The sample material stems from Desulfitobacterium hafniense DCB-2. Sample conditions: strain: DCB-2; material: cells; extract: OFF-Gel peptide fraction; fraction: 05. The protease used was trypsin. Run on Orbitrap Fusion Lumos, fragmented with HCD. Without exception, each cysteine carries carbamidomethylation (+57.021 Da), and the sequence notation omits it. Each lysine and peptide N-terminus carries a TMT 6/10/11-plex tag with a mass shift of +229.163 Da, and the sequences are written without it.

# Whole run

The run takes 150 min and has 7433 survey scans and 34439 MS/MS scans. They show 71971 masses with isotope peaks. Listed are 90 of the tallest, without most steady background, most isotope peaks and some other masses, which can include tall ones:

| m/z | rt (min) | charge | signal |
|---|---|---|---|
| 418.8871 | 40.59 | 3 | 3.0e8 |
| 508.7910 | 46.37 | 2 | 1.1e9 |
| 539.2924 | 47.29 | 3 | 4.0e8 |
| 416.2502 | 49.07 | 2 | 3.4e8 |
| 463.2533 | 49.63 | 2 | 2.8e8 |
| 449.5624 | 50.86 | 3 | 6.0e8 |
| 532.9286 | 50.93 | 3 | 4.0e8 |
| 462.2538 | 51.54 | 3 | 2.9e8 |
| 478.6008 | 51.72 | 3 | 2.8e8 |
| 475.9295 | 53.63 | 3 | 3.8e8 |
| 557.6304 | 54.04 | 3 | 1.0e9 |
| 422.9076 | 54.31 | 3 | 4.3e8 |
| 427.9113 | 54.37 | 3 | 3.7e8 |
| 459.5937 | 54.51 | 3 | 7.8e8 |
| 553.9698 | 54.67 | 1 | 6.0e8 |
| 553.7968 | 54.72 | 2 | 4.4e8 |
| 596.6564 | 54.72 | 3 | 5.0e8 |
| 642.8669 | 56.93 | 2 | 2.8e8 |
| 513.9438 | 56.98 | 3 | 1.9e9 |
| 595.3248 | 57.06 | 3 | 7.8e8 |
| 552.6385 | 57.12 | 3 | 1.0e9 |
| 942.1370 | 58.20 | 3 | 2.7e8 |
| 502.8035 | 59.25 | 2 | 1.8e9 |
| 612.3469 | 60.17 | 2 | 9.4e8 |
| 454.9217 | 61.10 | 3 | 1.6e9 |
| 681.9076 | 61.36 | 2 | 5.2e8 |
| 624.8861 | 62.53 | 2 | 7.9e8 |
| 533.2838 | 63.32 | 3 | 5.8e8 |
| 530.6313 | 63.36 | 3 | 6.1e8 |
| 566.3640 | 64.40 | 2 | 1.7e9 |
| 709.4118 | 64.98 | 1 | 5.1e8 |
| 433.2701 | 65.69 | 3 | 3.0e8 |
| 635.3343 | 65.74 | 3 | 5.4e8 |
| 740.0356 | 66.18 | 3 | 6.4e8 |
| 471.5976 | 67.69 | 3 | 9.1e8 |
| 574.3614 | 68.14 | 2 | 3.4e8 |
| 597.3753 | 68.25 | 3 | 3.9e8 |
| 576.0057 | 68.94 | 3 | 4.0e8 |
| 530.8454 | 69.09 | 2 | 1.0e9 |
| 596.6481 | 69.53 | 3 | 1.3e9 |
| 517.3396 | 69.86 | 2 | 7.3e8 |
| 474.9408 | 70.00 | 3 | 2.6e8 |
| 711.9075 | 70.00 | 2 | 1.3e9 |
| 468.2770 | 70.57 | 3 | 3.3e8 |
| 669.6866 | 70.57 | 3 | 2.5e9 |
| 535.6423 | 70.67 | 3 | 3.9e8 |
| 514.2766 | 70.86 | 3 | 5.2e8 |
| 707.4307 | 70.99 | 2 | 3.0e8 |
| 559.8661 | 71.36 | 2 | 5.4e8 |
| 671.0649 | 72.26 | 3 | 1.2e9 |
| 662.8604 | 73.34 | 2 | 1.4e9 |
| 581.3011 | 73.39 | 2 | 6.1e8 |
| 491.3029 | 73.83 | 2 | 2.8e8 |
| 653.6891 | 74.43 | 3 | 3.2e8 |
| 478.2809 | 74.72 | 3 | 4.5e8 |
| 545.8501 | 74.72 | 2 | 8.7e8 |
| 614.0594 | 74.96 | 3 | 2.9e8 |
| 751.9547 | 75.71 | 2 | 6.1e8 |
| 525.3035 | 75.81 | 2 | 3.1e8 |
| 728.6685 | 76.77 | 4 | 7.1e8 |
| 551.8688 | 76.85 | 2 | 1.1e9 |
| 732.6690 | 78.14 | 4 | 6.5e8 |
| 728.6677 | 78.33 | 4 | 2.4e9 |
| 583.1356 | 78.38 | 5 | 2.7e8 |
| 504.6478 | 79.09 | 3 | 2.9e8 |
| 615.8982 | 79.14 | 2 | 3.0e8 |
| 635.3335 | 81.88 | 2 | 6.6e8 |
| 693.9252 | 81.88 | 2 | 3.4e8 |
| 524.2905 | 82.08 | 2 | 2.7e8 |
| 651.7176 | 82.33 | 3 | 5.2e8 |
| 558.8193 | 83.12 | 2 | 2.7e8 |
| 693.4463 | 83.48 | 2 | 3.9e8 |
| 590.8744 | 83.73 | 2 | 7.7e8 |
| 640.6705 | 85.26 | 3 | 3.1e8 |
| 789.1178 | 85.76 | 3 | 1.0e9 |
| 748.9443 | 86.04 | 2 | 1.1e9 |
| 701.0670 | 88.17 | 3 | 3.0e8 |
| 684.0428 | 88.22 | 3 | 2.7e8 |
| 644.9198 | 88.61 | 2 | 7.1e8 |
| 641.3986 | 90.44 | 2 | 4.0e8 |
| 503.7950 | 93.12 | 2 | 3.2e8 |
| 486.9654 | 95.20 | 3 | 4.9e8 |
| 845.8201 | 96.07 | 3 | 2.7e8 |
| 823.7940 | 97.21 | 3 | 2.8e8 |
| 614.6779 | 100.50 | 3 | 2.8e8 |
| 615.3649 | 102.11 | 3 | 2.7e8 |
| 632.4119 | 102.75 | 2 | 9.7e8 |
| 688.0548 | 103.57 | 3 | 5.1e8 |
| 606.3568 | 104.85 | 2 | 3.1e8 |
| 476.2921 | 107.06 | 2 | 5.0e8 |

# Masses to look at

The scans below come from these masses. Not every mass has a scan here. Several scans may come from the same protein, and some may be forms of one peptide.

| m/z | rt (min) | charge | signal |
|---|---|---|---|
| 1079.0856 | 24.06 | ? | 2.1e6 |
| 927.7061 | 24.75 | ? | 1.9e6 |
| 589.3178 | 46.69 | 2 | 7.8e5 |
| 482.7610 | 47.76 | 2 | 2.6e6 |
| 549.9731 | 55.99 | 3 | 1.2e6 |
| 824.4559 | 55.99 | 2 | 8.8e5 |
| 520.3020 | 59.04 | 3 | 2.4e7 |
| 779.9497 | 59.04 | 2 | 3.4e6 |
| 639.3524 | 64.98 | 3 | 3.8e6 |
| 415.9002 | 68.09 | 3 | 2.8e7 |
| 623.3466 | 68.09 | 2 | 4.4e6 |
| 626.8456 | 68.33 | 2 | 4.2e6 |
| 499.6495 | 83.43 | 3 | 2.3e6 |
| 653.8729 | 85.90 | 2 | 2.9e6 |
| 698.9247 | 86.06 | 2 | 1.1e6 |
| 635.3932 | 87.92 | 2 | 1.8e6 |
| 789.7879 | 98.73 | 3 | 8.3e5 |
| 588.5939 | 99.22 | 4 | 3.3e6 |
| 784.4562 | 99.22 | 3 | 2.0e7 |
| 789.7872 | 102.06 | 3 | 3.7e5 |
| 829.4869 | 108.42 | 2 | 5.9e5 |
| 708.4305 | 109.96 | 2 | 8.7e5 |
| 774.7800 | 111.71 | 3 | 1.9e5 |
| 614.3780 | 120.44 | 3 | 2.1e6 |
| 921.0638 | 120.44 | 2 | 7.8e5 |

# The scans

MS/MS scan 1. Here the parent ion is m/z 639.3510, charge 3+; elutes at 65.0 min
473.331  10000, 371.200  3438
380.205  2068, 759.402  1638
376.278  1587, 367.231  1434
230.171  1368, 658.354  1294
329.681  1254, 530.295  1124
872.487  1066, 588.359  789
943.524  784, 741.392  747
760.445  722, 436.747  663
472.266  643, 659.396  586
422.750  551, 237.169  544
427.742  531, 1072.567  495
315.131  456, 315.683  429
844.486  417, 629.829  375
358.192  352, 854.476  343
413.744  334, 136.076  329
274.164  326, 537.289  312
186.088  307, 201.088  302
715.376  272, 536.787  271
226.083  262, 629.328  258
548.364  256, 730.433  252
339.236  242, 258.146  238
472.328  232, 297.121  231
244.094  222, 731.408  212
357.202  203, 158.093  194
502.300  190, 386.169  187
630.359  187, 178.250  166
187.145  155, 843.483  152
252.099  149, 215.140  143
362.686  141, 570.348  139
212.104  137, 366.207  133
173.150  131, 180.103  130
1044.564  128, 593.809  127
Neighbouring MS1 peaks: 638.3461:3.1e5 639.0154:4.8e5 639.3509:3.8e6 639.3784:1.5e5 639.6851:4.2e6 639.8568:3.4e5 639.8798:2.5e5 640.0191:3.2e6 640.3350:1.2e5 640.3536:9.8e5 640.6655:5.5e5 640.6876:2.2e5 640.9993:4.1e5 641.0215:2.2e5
Possible sequences: {"HYQTLAENAADPK": "99%"}
What each peak is: imm(Y) = 136.076 | internal-NA-CO = 158.093 | internal-NA = 186.088 | internal-TL-CO = 187.145 | internal-AE = 201.088 | internal-TL = 215.140 | internal-EN-H2O = 226.083 | tag ion = 230.171 | y2++ = 237.169 | internal-EN = 244.094 | internal-AEN-H2O = 297.121 | internal-AEN = 315.131 | b3++ = 329.681 | a1 = 339.236 | b1 = 367.231 | b4-H2O++ = 371.200 | y1 = 376.278 | b4++ = 380.205 | internal-AENA = 386.169 | b5-H2O++ = 427.742 | b5++ = 436.747 | b6++ = 472.266 | y2 = 473.331 | a2 = 502.300 | b2 = 530.295 | b7++ = 536.787 | b7++ isotope = 537.289 | y3-H2O = 570.348 | y3 = 588.359 | b8++ = 593.809 | b9++ = 629.328 | b9++ isotope = 629.829 | a3 = 630.359 | b3 = 658.354 | y4 = 659.396 | y5 = 730.433 | a4 = 731.408 | b4-H2O = 741.392 | b4 = 759.402 | a5 = 844.486 | b5-H2O = 854.476 | b5 = 872.487 | b6 = 943.524 | y8 = 1044.564 | b7 = 1072.567

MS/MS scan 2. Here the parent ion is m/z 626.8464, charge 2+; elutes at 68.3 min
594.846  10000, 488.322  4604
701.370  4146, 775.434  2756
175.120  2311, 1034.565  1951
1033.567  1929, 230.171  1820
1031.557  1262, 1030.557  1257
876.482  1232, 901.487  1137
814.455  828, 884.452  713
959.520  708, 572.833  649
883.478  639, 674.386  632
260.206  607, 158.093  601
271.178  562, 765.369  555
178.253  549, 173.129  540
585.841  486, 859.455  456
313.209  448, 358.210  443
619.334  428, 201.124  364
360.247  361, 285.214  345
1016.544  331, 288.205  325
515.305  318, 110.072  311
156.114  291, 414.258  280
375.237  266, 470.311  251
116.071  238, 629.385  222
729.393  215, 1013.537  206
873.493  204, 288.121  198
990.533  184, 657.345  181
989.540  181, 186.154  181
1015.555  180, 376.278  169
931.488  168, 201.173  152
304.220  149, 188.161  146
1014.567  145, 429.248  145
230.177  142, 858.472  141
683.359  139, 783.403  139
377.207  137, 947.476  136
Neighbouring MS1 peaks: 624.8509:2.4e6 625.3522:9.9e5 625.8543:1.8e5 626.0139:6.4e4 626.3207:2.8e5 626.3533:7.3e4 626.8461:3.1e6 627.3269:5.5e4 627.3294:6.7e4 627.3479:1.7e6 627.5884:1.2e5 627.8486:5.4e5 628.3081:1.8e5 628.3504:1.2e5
Possible sequences: {"M(ox)TTADLSLR": "99%"}
What each peak is: y1-NH3 = 158.093 | y1 = 175.120 | tag ion = 230.171 | y2-NH3 = 271.178 | internal-TAD = 288.121 | y2 = 288.205 | y3-NH3 = 358.210 | y3 = 375.237 | b1 = 377.207 | b2-CH4SO = 414.258 | y4-H2O = 470.311 | y4 = 488.322 | b3-CH4SO = 515.305 | parent-CH4SO++ = 594.846 | y6 = 674.386 | b5-CH4SO = 701.370 | b5 = 765.369 | y7 = 775.434 | b6-CH4SO = 814.455 | y8-H2O = 858.472 | y8-NH3 = 859.455 | y8 = 876.482 | b7-CH4SO = 901.487 | b7-H2O = 947.476 | b8-CH4SO = 1014.567

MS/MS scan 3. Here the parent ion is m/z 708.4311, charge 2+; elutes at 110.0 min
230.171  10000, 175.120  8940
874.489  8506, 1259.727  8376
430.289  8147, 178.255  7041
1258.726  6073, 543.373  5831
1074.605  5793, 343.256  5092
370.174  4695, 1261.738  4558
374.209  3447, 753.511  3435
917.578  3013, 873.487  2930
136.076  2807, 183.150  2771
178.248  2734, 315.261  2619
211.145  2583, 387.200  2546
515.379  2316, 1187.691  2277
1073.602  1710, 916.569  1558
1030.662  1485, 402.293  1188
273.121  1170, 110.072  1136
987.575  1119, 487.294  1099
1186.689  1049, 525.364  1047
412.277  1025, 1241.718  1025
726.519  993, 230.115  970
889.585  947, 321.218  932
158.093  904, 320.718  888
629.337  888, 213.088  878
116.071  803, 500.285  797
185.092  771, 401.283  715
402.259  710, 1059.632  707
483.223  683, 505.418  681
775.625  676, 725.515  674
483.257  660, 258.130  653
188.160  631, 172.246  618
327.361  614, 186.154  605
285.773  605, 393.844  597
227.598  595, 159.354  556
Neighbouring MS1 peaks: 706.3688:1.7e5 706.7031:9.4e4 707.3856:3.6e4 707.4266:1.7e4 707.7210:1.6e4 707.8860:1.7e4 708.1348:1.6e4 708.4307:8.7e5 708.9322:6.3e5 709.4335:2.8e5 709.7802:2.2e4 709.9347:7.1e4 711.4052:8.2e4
Possible sequences: {"LSIPIYLPDR": "99%"}
What each peak is: imm(Y) = 136.076 | y1-NH3 = 158.093 | y1 = 175.120 | tag ion = 230.171 | y2-NH3 = 273.121 | a1 = 315.261 | b1 = 343.256 | y3-NH3 = 370.174 | internal-PIY = 374.209 | y3 = 387.200 | a2 = 402.293 | b2-H2O = 412.277 | b2 = 430.289 | y4-NH3 = 483.257 | internal-IPIY = 487.294 | y4 = 500.285 | a3 = 515.379 | b3-H2O = 525.364 | b3 = 543.373 | a5 = 725.515 | b5 = 753.511 | y7 = 873.487 | b6 = 916.569 | y9 = 1073.602

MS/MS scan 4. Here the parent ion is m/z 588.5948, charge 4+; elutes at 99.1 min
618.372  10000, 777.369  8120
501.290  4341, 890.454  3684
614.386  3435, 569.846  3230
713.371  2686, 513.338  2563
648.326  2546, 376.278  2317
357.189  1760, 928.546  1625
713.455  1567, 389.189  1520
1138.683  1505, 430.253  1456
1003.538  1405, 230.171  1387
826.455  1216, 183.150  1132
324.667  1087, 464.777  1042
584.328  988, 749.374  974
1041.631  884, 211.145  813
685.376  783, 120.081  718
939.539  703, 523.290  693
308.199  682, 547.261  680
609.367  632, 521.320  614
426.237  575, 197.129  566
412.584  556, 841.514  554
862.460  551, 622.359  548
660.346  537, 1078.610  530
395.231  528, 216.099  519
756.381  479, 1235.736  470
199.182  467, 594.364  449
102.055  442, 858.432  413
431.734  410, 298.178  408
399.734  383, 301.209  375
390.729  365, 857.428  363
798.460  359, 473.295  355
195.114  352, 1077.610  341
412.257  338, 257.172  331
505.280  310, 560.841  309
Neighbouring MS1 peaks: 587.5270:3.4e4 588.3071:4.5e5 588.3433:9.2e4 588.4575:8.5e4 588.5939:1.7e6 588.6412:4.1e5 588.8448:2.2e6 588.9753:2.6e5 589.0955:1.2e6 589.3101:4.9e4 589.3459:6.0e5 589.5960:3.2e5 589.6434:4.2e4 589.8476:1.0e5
Possible sequences: {"AEAM(ox)EIIIPPLSQVTHK": "99%"}
What each peak is: imm(E) = 102.055 | internal-IP-CO = 183.150 | internal-PP = 195.114 | internal-IP = 211.145 | internal-SQ = 216.099 | tag ion = 230.171 | y2++ = 257.172 | internal-PLS = 298.178 | b1 = 301.209 | internal-IPP = 308.199 | y1 = 376.278 | internal-PPLS = 395.231 | y5-H2O++ = 412.257 | y9+++ = 412.584 | internal-PLSQ = 426.237 | b2 = 430.253 | y6++ = 464.777 | a3 = 473.295 | b3 = 501.290 | y2 = 513.338 | y7++ = 521.320 | internal-PPLSQ = 523.290 | y8-H2O++ = 560.841 | y8++ = 569.846 | b4-CH4SO = 584.328 | y9-H2O++ = 609.367 | y3 = 614.386 | y9++ = 618.372 | internal-PPLSQV = 622.359 | b4 = 648.326 | b5-CH4SO = 713.371 | y4 = 713.455 | a5 = 749.374 | b5 = 777.369 | b6-CH4SO = 826.455 | y5 = 841.514 | a6 = 862.460 | b6 = 890.454 | y6 = 928.546 | b7-CH4SO = 939.539 | b7 = 1003.538 | y7 = 1041.631 | y8 = 1138.683 | y9 = 1235.736

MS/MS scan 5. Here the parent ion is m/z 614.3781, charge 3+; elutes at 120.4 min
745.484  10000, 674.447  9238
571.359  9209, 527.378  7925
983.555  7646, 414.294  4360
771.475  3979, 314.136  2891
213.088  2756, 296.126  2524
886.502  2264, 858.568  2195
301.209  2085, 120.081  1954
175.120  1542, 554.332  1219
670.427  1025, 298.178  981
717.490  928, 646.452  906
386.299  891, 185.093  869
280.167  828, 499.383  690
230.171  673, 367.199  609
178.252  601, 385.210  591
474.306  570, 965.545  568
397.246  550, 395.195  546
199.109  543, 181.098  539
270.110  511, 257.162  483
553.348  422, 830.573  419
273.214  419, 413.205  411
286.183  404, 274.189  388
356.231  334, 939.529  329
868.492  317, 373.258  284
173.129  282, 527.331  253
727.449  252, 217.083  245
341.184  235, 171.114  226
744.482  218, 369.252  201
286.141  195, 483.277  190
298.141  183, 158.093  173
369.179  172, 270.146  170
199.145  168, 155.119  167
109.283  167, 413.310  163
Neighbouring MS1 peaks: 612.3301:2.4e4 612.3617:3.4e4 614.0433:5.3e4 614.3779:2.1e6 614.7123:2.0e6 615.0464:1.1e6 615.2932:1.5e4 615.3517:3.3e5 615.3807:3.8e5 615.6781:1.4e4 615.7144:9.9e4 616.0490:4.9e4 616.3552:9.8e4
Possible sequences: {"AIIFALPDTVPTVVR": "99%"}
What each peak is: imm(F) = 120.081 | y1-NH3 = 158.093 | internal-PT-CO = 171.114 | y1 = 175.120 | internal-PT-H2O = 181.098 | internal-PD-CO = 185.093 | internal-PT = 199.109 | internal-VV = 199.145 | internal-PD = 213.088 | internal-DT = 217.083 | tag ion = 230.171 | y2-NH3 = 257.162 | a1 = 273.214 | y2 = 274.189 | internal-TVP-H2O = 280.167 | y5++ = 286.183 | internal-PDT-H2O = 296.126 | internal-TVP = 298.178 | b1 = 301.209 | internal-PDT = 314.136 | y3-NH3 = 356.231 | y3 = 373.258 | a2 = 386.299 | internal-VPTV = 397.246 | internal-PDTV = 413.205 | b2 = 414.294 | y4 = 474.306 | y9-H2O++ = 483.277 | a3 = 499.383 | b3 = 527.378 | y5-H2O = 553.348 | y5-NH3 = 554.332 | y5 = 571.359 | a4 = 646.452 | y6 = 670.427 | b4 = 674.447 | a5 = 717.490 | b5 = 745.484 | y7 = 771.475 | a6 = 830.573 | b6 = 858.568 | y8-H2O = 868.492 | y8 = 886.502 | y9-H2O = 965.545 | y9 = 983.555

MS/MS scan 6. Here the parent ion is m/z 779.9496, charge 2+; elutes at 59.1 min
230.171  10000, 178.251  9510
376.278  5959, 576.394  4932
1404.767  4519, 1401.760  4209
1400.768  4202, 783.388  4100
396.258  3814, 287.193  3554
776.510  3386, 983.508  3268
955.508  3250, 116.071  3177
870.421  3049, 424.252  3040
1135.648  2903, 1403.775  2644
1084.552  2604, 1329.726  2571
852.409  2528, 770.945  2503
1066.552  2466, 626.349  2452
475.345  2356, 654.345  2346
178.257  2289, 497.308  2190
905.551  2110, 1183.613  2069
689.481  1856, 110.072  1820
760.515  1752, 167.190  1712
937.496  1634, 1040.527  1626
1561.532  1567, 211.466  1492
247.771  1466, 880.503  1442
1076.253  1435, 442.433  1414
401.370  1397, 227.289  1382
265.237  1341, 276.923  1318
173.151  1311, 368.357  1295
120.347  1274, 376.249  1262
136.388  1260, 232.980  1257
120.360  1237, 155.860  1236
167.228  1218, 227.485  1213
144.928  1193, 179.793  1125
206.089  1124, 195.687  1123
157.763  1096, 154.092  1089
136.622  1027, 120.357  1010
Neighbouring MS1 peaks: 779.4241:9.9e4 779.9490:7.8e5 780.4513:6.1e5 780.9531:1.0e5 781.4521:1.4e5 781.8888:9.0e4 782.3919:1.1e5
Possible sequences: {"GHTEESITVK": "99%"}
What each peak is: imm(H) = 110.072 | tag ion = 230.171 | b1 = 287.193 | y1 = 376.278 | a2 = 396.258 | b2 = 424.252 | y2 = 475.345 | a3 = 497.308 | y3 = 576.394 | a4 = 626.349 | b4 = 654.345 | y4 = 689.481 | parent-H2O++ = 770.945 | y5 = 776.510 | b5 = 783.388 | b6-H2O = 852.409 | b6 = 870.421 | y6 = 905.551 | a7 = 955.508 | b7 = 983.508 | b8-H2O = 1066.552 | b8 = 1084.552 | y8 = 1135.648 | b9 = 1183.613

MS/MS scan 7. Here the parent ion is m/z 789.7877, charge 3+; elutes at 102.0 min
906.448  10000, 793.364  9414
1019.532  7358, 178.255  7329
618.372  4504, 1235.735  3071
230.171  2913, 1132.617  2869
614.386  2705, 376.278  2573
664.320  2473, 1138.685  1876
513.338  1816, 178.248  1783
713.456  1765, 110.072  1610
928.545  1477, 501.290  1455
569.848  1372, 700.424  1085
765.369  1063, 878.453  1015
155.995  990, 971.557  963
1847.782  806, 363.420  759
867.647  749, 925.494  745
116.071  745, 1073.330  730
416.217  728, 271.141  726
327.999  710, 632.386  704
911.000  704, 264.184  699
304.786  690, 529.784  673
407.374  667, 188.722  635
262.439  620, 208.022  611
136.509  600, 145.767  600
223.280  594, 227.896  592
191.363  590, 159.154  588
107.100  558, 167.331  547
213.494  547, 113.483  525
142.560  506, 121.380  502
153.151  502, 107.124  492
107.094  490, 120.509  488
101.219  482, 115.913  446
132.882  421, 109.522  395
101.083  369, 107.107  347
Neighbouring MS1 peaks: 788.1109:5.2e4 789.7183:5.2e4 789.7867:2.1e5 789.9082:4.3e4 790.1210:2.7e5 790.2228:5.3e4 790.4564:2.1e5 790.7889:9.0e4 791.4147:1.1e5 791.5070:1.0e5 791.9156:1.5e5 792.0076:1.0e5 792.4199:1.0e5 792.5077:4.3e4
Compared with scan 4, this peptide measures about 15.99 Da heavier. The peaks in common include that scan's y2, y3, y4, y6, y8, y8++, y9 and y9++. Shifted by that mass: scan 4's b4 to 664.320, b5 to 793.364, b6 to 906.448, b7 to 1019.532.
Possible sequences: {"AEAM(diox)EIIIPPLSQVTHK": "90%"}
What each peak is: imm(H) = 110.072 | tag ion = 230.171 | y1 = 376.278 | internal-SQVT = 416.217 | b3 = 501.290 | y2 = 513.338 | y8++ = 569.848 | y3 = 614.386 | y9++ = 618.372 | b4 = 664.320 | y4 = 713.456 | a5 = 765.369 | b5 = 793.364 | a6 = 878.453 | b6 = 906.448 | y6 = 928.545 | b7 = 1019.532 | b8 = 1132.617 | y8 = 1138.685 | y9 = 1235.735

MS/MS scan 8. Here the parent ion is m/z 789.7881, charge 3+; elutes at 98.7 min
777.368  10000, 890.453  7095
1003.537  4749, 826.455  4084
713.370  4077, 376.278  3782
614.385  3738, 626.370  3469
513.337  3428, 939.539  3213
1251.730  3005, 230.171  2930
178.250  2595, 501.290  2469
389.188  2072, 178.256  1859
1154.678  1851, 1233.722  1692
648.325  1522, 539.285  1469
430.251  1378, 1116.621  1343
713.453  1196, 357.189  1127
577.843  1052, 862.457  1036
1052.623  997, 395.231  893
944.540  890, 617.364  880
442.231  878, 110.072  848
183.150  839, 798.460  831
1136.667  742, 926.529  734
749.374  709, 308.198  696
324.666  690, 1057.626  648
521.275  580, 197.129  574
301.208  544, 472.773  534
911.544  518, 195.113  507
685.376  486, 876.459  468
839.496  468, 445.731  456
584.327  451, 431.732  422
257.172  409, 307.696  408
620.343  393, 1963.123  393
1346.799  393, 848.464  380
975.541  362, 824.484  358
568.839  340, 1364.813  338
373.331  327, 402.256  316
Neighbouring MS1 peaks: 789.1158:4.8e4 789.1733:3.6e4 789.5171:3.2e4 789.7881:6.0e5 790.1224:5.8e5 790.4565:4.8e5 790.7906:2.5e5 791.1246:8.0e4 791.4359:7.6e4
Possible sequences: not identified

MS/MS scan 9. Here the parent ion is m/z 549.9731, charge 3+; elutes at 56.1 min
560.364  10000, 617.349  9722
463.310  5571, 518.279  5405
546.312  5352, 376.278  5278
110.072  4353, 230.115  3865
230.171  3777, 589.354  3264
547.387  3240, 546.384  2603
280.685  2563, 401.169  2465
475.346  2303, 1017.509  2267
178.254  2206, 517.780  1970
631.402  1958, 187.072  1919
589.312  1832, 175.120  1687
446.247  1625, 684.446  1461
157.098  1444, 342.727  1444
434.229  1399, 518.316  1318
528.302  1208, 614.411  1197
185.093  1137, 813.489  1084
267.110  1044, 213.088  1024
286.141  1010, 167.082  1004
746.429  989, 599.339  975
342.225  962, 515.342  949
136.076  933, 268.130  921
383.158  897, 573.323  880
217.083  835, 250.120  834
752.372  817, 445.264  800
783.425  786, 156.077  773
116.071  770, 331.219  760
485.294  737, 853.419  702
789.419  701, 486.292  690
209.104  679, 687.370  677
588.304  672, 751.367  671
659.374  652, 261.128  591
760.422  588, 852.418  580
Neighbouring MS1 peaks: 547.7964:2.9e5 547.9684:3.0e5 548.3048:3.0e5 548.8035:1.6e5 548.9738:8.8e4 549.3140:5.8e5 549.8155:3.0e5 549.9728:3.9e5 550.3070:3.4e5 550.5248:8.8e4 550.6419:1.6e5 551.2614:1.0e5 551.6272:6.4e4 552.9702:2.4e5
Possible sequences: {"TGGTAPSTDAPSK": "99%"}
What each peak is: internal-GTA = 230.115 | tag ion = 230.171 | internal-PST-H2O = 268.130 | y3++ = 280.685 | internal-PST = 286.141 | b1 = 331.219 | y1 = 376.278 | internal-PSTD = 401.169 | b3 = 445.264 | y2 = 463.310 | a4 = 518.316 | b4-H2O = 528.302 | b4 = 546.312 | y3 = 560.364 | a5 = 589.354 | b5-H2O = 599.339 | b5 = 617.349 | y4 = 631.402 | y5 = 746.429 | b7-H2O = 783.425 | b9 = 1017.509

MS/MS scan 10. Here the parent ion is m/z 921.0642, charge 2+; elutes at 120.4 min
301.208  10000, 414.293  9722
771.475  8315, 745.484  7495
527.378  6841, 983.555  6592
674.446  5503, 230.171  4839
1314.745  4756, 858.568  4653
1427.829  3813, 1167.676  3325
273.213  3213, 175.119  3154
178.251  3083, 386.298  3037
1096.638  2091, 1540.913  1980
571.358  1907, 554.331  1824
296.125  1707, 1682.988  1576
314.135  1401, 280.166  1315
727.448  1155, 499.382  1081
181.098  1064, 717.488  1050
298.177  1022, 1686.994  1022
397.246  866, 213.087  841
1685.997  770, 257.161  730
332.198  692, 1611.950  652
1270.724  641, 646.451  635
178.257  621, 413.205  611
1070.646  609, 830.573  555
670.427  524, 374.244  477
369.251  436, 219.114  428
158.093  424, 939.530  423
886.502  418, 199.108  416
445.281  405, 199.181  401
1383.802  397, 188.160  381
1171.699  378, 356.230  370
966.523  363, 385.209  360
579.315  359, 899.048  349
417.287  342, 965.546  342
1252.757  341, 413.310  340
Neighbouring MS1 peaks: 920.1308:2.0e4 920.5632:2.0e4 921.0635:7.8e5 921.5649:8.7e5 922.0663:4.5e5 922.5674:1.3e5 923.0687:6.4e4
Same neutral mass as scan 5, at another charge and at about the same time. Shared peaks include scan 5's b5, b6, y1, y5, y6, y7, y8 and y9.
Possible sequences: {"AIIFALPDTVPTVVR": "99%"}
What each peak is: y1-NH3 = 158.093 | y1 = 175.119 | internal-PT-H2O = 181.098 | internal-PT = 199.108 | internal-PD = 213.087 | internal-FA = 219.114 | tag ion = 230.171 | y2-NH3 = 257.161 | a1 = 273.213 | internal-TVP-H2O = 280.166 | internal-PDT-H2O = 296.125 | internal-TVP = 298.177 | b1 = 301.208 | internal-PDT = 314.135 | internal-IFA = 332.198 | y3-NH3 = 356.230 | internal-IIF = 374.244 | a2 = 386.298 | internal-VPTV = 397.246 | internal-PDTV = 413.205 | b2 = 414.293 | internal-IIFA = 445.281 | a3 = 499.382 | b3 = 527.378 | y5-NH3 = 554.331 | y5 = 571.358 | a4 = 646.451 | y6 = 670.427 | b4 = 674.446 | a5 = 717.488 | b5 = 745.484 | y7 = 771.475 | a6 = 830.573 | b6 = 858.568 | y8 = 886.502 | y9-H2O = 965.546 | y9-NH3 = 966.523 | y9 = 983.555 | b8 = 1070.646 | y10 = 1096.638 | y11 = 1167.676 | b9 = 1171.699 | b10-H2O = 1252.757 | y12 = 1314.745 | y13 = 1427.829 | y14 = 1540.913

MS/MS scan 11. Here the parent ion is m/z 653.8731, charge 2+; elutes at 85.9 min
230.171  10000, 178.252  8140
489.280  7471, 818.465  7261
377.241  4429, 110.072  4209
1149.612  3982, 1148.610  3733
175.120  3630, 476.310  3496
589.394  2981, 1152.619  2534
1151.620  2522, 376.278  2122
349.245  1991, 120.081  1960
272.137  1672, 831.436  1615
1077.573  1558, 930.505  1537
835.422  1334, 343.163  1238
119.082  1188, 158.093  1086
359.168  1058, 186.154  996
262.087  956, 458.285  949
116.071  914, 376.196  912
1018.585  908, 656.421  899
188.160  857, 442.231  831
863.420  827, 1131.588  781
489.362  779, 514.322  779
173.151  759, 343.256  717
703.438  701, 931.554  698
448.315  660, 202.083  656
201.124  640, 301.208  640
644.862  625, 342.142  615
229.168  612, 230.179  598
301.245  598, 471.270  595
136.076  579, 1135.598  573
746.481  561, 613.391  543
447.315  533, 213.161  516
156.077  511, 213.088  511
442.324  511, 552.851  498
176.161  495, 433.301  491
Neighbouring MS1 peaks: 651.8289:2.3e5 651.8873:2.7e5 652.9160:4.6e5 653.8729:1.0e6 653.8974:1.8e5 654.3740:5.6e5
Possible sequences: {"FVINDISNR": "99%"}
What each peak is: imm(F) = 120.081 | y1-NH3 = 158.093 | y1 = 175.120 | internal-IS = 201.124 | internal-SN = 202.083 | internal-VI = 213.161 | tag ion = 230.171 | y2-NH3 = 272.137 | internal-IND = 343.163 | a1 = 349.245 | y3-NH3 = 359.168 | y3 = 376.196 | b1 = 377.241 | internal-VIND = 442.231 | a2 = 448.315 | y4-H2O = 471.270 | b2 = 476.310 | y4 = 489.280 | b3 = 589.394 | parent-H2O++ = 644.862 | b4 = 703.438 | b5 = 818.465 | y7 = 831.436 | y8 = 930.505 | b6 = 931.554 | b7 = 1018.585

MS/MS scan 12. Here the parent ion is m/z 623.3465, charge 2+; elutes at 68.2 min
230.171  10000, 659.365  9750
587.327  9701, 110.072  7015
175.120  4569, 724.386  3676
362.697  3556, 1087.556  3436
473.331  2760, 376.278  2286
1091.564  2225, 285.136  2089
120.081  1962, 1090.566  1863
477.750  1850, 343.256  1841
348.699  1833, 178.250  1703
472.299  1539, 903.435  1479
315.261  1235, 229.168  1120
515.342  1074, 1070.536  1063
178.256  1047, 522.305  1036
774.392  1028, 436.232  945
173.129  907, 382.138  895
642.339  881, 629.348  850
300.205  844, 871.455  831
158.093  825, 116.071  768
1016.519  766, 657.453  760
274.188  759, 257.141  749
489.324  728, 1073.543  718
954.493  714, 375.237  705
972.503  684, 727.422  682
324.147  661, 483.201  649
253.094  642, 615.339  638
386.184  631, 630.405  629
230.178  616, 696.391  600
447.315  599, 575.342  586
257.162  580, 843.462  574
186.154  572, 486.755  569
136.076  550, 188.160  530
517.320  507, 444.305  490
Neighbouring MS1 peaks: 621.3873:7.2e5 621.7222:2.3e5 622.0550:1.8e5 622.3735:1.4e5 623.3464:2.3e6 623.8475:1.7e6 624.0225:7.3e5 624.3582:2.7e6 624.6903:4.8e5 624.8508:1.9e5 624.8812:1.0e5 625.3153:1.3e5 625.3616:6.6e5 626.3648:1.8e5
Possible sequences: {"IEDHFTVR": "99%"}
What each peak is: imm(H) = 110.072 | imm(F) = 120.081 | y1-NH3 = 158.093 | y1 = 175.120 | tag ion = 230.171 | internal-DH = 253.094 | internal-HF-CO = 257.141 | y2-NH3 = 257.162 | y2 = 274.188 | internal-HF = 285.136 | a1 = 315.261 | b1 = 343.256 | b4++ = 362.697 | y3 = 375.237 | internal-EDH = 382.138 | internal-HFT = 386.184 | b5++ = 436.232 | a2 = 444.305 | b2 = 472.299 | b6-H2O++ = 477.750 | b6++ = 486.755 | y4 = 522.305 | b3 = 587.327 | y5-NH3 = 642.339 | y5 = 659.365 | a4 = 696.391 | b4 = 724.386 | y6 = 774.392 | a5 = 843.462 | b5 = 871.455 | y7 = 903.435 | b6-H2O = 954.493 | b6 = 972.503

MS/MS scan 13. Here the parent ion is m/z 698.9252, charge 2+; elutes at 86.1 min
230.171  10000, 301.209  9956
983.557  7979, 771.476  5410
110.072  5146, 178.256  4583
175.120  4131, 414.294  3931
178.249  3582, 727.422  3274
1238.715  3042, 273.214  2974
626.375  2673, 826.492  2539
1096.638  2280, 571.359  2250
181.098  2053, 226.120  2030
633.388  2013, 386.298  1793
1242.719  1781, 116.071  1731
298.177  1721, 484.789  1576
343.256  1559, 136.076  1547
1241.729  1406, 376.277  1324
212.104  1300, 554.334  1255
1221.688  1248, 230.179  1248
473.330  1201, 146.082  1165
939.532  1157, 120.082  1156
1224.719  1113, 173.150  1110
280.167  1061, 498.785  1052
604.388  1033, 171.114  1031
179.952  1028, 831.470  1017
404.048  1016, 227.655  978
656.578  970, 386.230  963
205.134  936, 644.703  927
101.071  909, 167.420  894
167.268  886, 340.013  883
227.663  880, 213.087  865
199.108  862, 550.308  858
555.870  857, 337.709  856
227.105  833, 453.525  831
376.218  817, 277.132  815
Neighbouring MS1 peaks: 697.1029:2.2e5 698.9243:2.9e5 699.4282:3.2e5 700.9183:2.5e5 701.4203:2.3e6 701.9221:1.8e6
Compared with scan 5, the neutral mass is about 444.28 Da lighter. Recurring here: scan 5's b1, b2, y1, y5, y7 and y9.
Possible sequences: {"ALPDTVPTVVR": "99%"}
What each peak is: y1 = 175.120 | tag ion = 230.171 | a1 = 273.214 | internal-TVP-H2O = 280.167 | internal-TVP = 298.177 | b1 = 301.209 | a2 = 386.298 | b2 = 414.294 | y5-NH3 = 554.334 | y5 = 571.359 | b4 = 626.375 | b5 = 727.422 | y7 = 771.476 | b6 = 826.492 | y9 = 983.557 | y10 = 1096.638

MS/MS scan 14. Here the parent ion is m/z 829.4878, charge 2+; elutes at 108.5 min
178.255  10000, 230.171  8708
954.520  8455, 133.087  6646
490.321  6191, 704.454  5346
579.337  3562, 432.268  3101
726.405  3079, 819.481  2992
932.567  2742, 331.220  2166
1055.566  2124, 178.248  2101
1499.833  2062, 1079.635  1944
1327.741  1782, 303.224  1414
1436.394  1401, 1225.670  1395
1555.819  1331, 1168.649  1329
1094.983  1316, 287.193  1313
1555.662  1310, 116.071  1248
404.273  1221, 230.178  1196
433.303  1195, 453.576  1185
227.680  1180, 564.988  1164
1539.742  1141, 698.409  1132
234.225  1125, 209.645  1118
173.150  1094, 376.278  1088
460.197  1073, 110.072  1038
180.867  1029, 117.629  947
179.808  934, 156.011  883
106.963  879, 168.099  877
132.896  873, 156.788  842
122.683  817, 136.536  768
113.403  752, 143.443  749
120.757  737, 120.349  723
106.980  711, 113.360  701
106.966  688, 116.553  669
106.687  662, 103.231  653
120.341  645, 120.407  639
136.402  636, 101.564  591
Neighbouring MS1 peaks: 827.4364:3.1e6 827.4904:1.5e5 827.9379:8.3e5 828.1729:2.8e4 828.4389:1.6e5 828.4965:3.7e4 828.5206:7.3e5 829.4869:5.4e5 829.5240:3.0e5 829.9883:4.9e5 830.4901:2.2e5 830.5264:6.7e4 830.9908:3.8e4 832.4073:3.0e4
Possible sequences: {"TTFFLDTIGGK": "99%"}
What each peak is: tag ion = 230.171 | a1 = 303.224 | b1 = 331.220 | y1 = 376.278 | a2 = 404.273 | b2 = 432.268 | y2 = 433.303 | y3 = 490.321 | b3 = 579.337 | a4 = 698.409 | y5 = 704.454 | b4 = 726.405 | y6 = 819.481 | y7 = 932.567 | b6 = 954.520 | b7 = 1055.566 | y8 = 1079.635 | b8 = 1168.649 | b9 = 1225.670 | y10 = 1327.741

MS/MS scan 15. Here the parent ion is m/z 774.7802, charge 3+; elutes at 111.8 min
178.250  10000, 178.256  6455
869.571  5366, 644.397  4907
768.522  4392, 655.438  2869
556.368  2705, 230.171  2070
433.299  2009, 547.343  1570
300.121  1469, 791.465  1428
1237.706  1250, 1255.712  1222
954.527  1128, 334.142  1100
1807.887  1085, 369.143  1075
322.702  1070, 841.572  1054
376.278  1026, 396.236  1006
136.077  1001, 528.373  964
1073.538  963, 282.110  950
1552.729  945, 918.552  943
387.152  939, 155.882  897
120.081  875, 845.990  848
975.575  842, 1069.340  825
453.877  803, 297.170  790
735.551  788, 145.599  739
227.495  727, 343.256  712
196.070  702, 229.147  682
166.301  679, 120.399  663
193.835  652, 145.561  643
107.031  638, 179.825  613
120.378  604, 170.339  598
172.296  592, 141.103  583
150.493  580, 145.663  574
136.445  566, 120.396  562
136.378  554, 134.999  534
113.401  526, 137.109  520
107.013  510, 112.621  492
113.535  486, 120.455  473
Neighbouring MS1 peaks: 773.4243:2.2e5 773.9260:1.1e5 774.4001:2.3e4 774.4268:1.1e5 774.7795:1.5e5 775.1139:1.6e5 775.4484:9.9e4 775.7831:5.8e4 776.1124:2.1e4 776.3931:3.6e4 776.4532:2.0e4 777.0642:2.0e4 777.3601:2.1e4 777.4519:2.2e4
Possible sequences: {"INVVLTPSDSIYFPNGK": "99%"}
What each peak is: imm(F) = 120.081 | imm(Y) = 136.077 | tag ion = 230.171 | internal-PSD-H2O = 282.110 | internal-PSD = 300.121 | y4++ = 322.702 | b1 = 343.256 | y1 = 376.278 | internal-PSDS = 387.152 | y5++ = 396.236 | y2 = 433.299 | a3 = 528.373 | y3 = 547.343 | b3 = 556.368 | y4 = 644.397 | b4 = 655.438 | b5 = 768.522 | y5 = 791.465 | a6 = 841.572 | b6 = 869.571 | y6 = 954.527 | b10-H2O = 1237.706 | b10 = 1255.712

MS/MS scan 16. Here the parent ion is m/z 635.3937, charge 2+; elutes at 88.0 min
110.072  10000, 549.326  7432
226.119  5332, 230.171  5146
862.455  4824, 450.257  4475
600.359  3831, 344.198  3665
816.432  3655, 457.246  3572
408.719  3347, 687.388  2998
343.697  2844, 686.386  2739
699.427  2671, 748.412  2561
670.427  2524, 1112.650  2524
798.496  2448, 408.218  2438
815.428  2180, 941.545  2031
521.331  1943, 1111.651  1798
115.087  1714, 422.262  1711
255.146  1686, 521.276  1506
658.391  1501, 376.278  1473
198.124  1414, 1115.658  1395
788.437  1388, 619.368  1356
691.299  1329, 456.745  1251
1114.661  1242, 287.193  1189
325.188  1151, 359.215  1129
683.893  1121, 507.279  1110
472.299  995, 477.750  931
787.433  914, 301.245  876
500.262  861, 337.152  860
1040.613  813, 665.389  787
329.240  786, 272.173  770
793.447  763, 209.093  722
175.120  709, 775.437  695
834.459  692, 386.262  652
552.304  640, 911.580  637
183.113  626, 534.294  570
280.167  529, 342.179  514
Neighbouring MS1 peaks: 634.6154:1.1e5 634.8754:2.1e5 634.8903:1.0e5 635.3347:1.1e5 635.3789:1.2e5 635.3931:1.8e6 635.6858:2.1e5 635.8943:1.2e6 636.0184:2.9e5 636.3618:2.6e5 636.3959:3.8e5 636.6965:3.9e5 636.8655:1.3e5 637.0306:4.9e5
Possible sequences: {"VGVDVVLSPR": "99%"}
What each peak is: y1 = 175.120 | tag ion = 230.171 | y2-NH3 = 255.146 | y2 = 272.173 | a1 = 301.245 | b1 = 329.240 | y3-NH3 = 342.179 | b2 = 386.262 | b4 = 600.359 | y6 = 670.427 | b5 = 699.427 | b6 = 798.496 | b7 = 911.580 | y9 = 941.545

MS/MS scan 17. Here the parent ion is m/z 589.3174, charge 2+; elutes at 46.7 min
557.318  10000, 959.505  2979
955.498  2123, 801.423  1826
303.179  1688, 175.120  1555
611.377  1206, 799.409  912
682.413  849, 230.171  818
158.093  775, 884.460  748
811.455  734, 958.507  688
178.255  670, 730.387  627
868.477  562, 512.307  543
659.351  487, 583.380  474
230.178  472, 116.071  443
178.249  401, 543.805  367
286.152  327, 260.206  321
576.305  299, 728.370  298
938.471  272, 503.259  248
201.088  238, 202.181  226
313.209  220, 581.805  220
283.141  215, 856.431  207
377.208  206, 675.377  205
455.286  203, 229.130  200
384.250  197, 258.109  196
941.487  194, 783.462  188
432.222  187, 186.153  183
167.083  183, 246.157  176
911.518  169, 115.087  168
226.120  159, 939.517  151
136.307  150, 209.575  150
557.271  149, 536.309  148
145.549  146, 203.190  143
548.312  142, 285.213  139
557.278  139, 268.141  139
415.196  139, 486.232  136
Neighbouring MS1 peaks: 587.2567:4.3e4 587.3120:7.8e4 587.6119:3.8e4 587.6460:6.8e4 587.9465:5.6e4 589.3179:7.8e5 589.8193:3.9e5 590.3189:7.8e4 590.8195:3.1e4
Possible sequences: {"M(ox)AAGVAEGAR": "99%"}
What each peak is: y1-NH3 = 158.093 | y1 = 175.120 | y2-NH3 = 229.130 | tag ion = 230.171 | y2 = 246.157 | internal-AEG = 258.109 | y3-NH3 = 286.152 | y3 = 303.179 | b1 = 377.208 | y4-NH3 = 415.196 | y4 = 432.222 | b3-CH4SO = 455.286 | y5-NH3 = 486.232 | y5 = 503.259 | b4-CH4SO = 512.307 | a4 = 548.312 | parent-CH4SO++ = 557.318 | b4 = 576.305 | b5-CH4SO = 611.377 | y7 = 659.351 | b5 = 675.377 | b6-CH4SO = 682.413 | y8 = 730.387 | y9 = 801.423 | b7-CH4SO = 811.455 | b8-CH4SO = 868.477 | b9-CH4SO = 939.517

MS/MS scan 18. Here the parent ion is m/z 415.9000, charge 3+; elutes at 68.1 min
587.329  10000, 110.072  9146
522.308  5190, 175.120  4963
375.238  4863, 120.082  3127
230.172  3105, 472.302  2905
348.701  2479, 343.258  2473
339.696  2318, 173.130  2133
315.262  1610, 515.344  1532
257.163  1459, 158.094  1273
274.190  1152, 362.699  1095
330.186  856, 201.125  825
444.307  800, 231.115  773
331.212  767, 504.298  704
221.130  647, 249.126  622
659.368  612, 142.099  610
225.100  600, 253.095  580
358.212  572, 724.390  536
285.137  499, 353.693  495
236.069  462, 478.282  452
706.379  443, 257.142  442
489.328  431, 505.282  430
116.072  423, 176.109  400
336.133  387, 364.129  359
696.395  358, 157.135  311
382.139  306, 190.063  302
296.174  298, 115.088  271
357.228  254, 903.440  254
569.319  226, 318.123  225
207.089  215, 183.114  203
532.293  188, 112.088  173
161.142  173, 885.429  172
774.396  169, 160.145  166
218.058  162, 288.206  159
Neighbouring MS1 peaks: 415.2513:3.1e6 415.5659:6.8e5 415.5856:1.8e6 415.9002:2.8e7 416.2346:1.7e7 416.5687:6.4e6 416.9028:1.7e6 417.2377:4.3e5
The same neutral mass as scan 12, at another charge and at about the same time. The peaks in common include scan 12's b4++, y1, y2, y3, y4, y5, y6 and y7.
Possible sequences: {"IEDHFTVR": "99%"}
What each peak is: imm(H) = 110.072 | imm(R-NH3) = 112.088 | imm(F) = 120.082 | y1-NH3 = 158.094 | internal-TV-CO = 173.130 | y1 = 175.120 | internal-TV-H2O = 183.114 | internal-TV = 201.125 | internal-FT-CO = 221.130 | internal-DH-CO = 225.100 | tag ion = 230.172 | internal-FT-H2O = 231.115 | internal-FT = 249.126 | internal-DH = 253.095 | internal-HF-CO = 257.142 | y2-NH3 = 257.163 | y2 = 274.190 | internal-HF = 285.137 | a1 = 315.262 | y5++ = 330.186 | b1 = 343.258 | b4-H2O++ = 353.693 | y3-H2O = 357.228 | y3-NH3 = 358.212 | b4++ = 362.699 | internal-EDH-H2O = 364.129 | y3 = 375.238 | internal-EDH = 382.139 | a2 = 444.307 | b2 = 472.302 | y4-H2O = 504.298 | y4-NH3 = 505.282 | y4 = 522.308 | b3-H2O = 569.319 | b3 = 587.329 | y5 = 659.368 | a4 = 696.395 | b4-H2O = 706.379 | b4 = 724.390 | y6 = 774.396 | y7-H2O = 885.429 | y7 = 903.440

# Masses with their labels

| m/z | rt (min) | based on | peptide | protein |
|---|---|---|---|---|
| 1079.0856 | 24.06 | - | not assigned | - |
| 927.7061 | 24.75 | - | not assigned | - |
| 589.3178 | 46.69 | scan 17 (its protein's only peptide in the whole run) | M(ox)AAGVAEGAR | Flavodoxin (B8FW19) (rests on one peptide) |
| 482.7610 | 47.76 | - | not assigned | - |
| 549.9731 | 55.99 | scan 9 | TGGTAPSTDAPSK | S-layer domain protein (B8FU09) |
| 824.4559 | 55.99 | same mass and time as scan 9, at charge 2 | TGGTAPSTDAPSK | S-layer domain protein (B8FU09) |
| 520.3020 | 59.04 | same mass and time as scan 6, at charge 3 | GHTEESITVK | S-layer domain protein (B8FU09) |
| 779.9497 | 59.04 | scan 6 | GHTEESITVK | S-layer domain protein (B8FU09) |
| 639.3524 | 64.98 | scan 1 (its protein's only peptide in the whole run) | HYQTLAENAADPK | Rubrerythrin diiron-binding domain-containing protein (B8FPY2) (rests on one peptide) |
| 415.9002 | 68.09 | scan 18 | IEDHFTVR | Trk system potassium uptake protein TrkA (B8FYK7) |
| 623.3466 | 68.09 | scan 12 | IEDHFTVR | Trk system potassium uptake protein TrkA (B8FYK7) |
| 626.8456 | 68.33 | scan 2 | M(ox)TTADLSLR | katG |
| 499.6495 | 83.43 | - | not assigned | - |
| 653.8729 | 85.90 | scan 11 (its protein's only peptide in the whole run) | FVINDISNR | Transcriptional regulator, Crp/Fnr family (B8FP34) (rests on one peptide) |
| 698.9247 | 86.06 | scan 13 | ALPDTVPTVVR | Trk system potassium uptake protein TrkA (B8FYK7) |
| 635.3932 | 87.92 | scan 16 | VGVDVVLSPR | Trk system potassium uptake protein TrkA (B8FYK7) |
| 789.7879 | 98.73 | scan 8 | not assigned | - |
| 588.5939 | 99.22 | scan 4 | AEAM(ox)EIIIPPLSQVTHK | Trk system potassium uptake protein TrkA (B8FYK7) |
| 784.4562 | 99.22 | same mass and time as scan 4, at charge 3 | AEAM(ox)EIIIPPLSQVTHK | Trk system potassium uptake protein TrkA (B8FYK7) |
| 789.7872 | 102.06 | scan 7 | AEAM(diox)EIIIPPLSQVTHK | Trk system potassium uptake protein TrkA (B8FYK7) |
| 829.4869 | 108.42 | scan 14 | TTFFLDTIGGK | S-layer domain protein (B8FU09) |
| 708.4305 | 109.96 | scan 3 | LSIPIYLPDR | S-layer domain protein (B8FU09) |
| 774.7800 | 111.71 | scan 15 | INVVLTPSDSIYFPNGK | S-layer domain protein (B8FU09) |
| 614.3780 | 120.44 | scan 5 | AIIFALPDTVPTVVR | Trk system potassium uptake protein TrkA (B8FYK7) |
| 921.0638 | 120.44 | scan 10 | AIIFALPDTVPTVVR | Trk system potassium uptake protein TrkA (B8FYK7) |

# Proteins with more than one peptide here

- Scans 3, 6, 9, 14 and 15: 5 peptides of S-layer domain protein (Dhaf_0491, B8FU09). These scans cover residues 227-237, 330-346, 475-484, 652-661 and 842-854 of its 857 residues.
- Scans 4, 5, 7, 10, 12, 13, 16 and 18: 5 peptides of Trk system potassium uptake protein TrkA (Dhaf_2907, B8FYK7). These scans cover residues 216-223, 338-347, 374-390 and 427-441 of its 450 residues.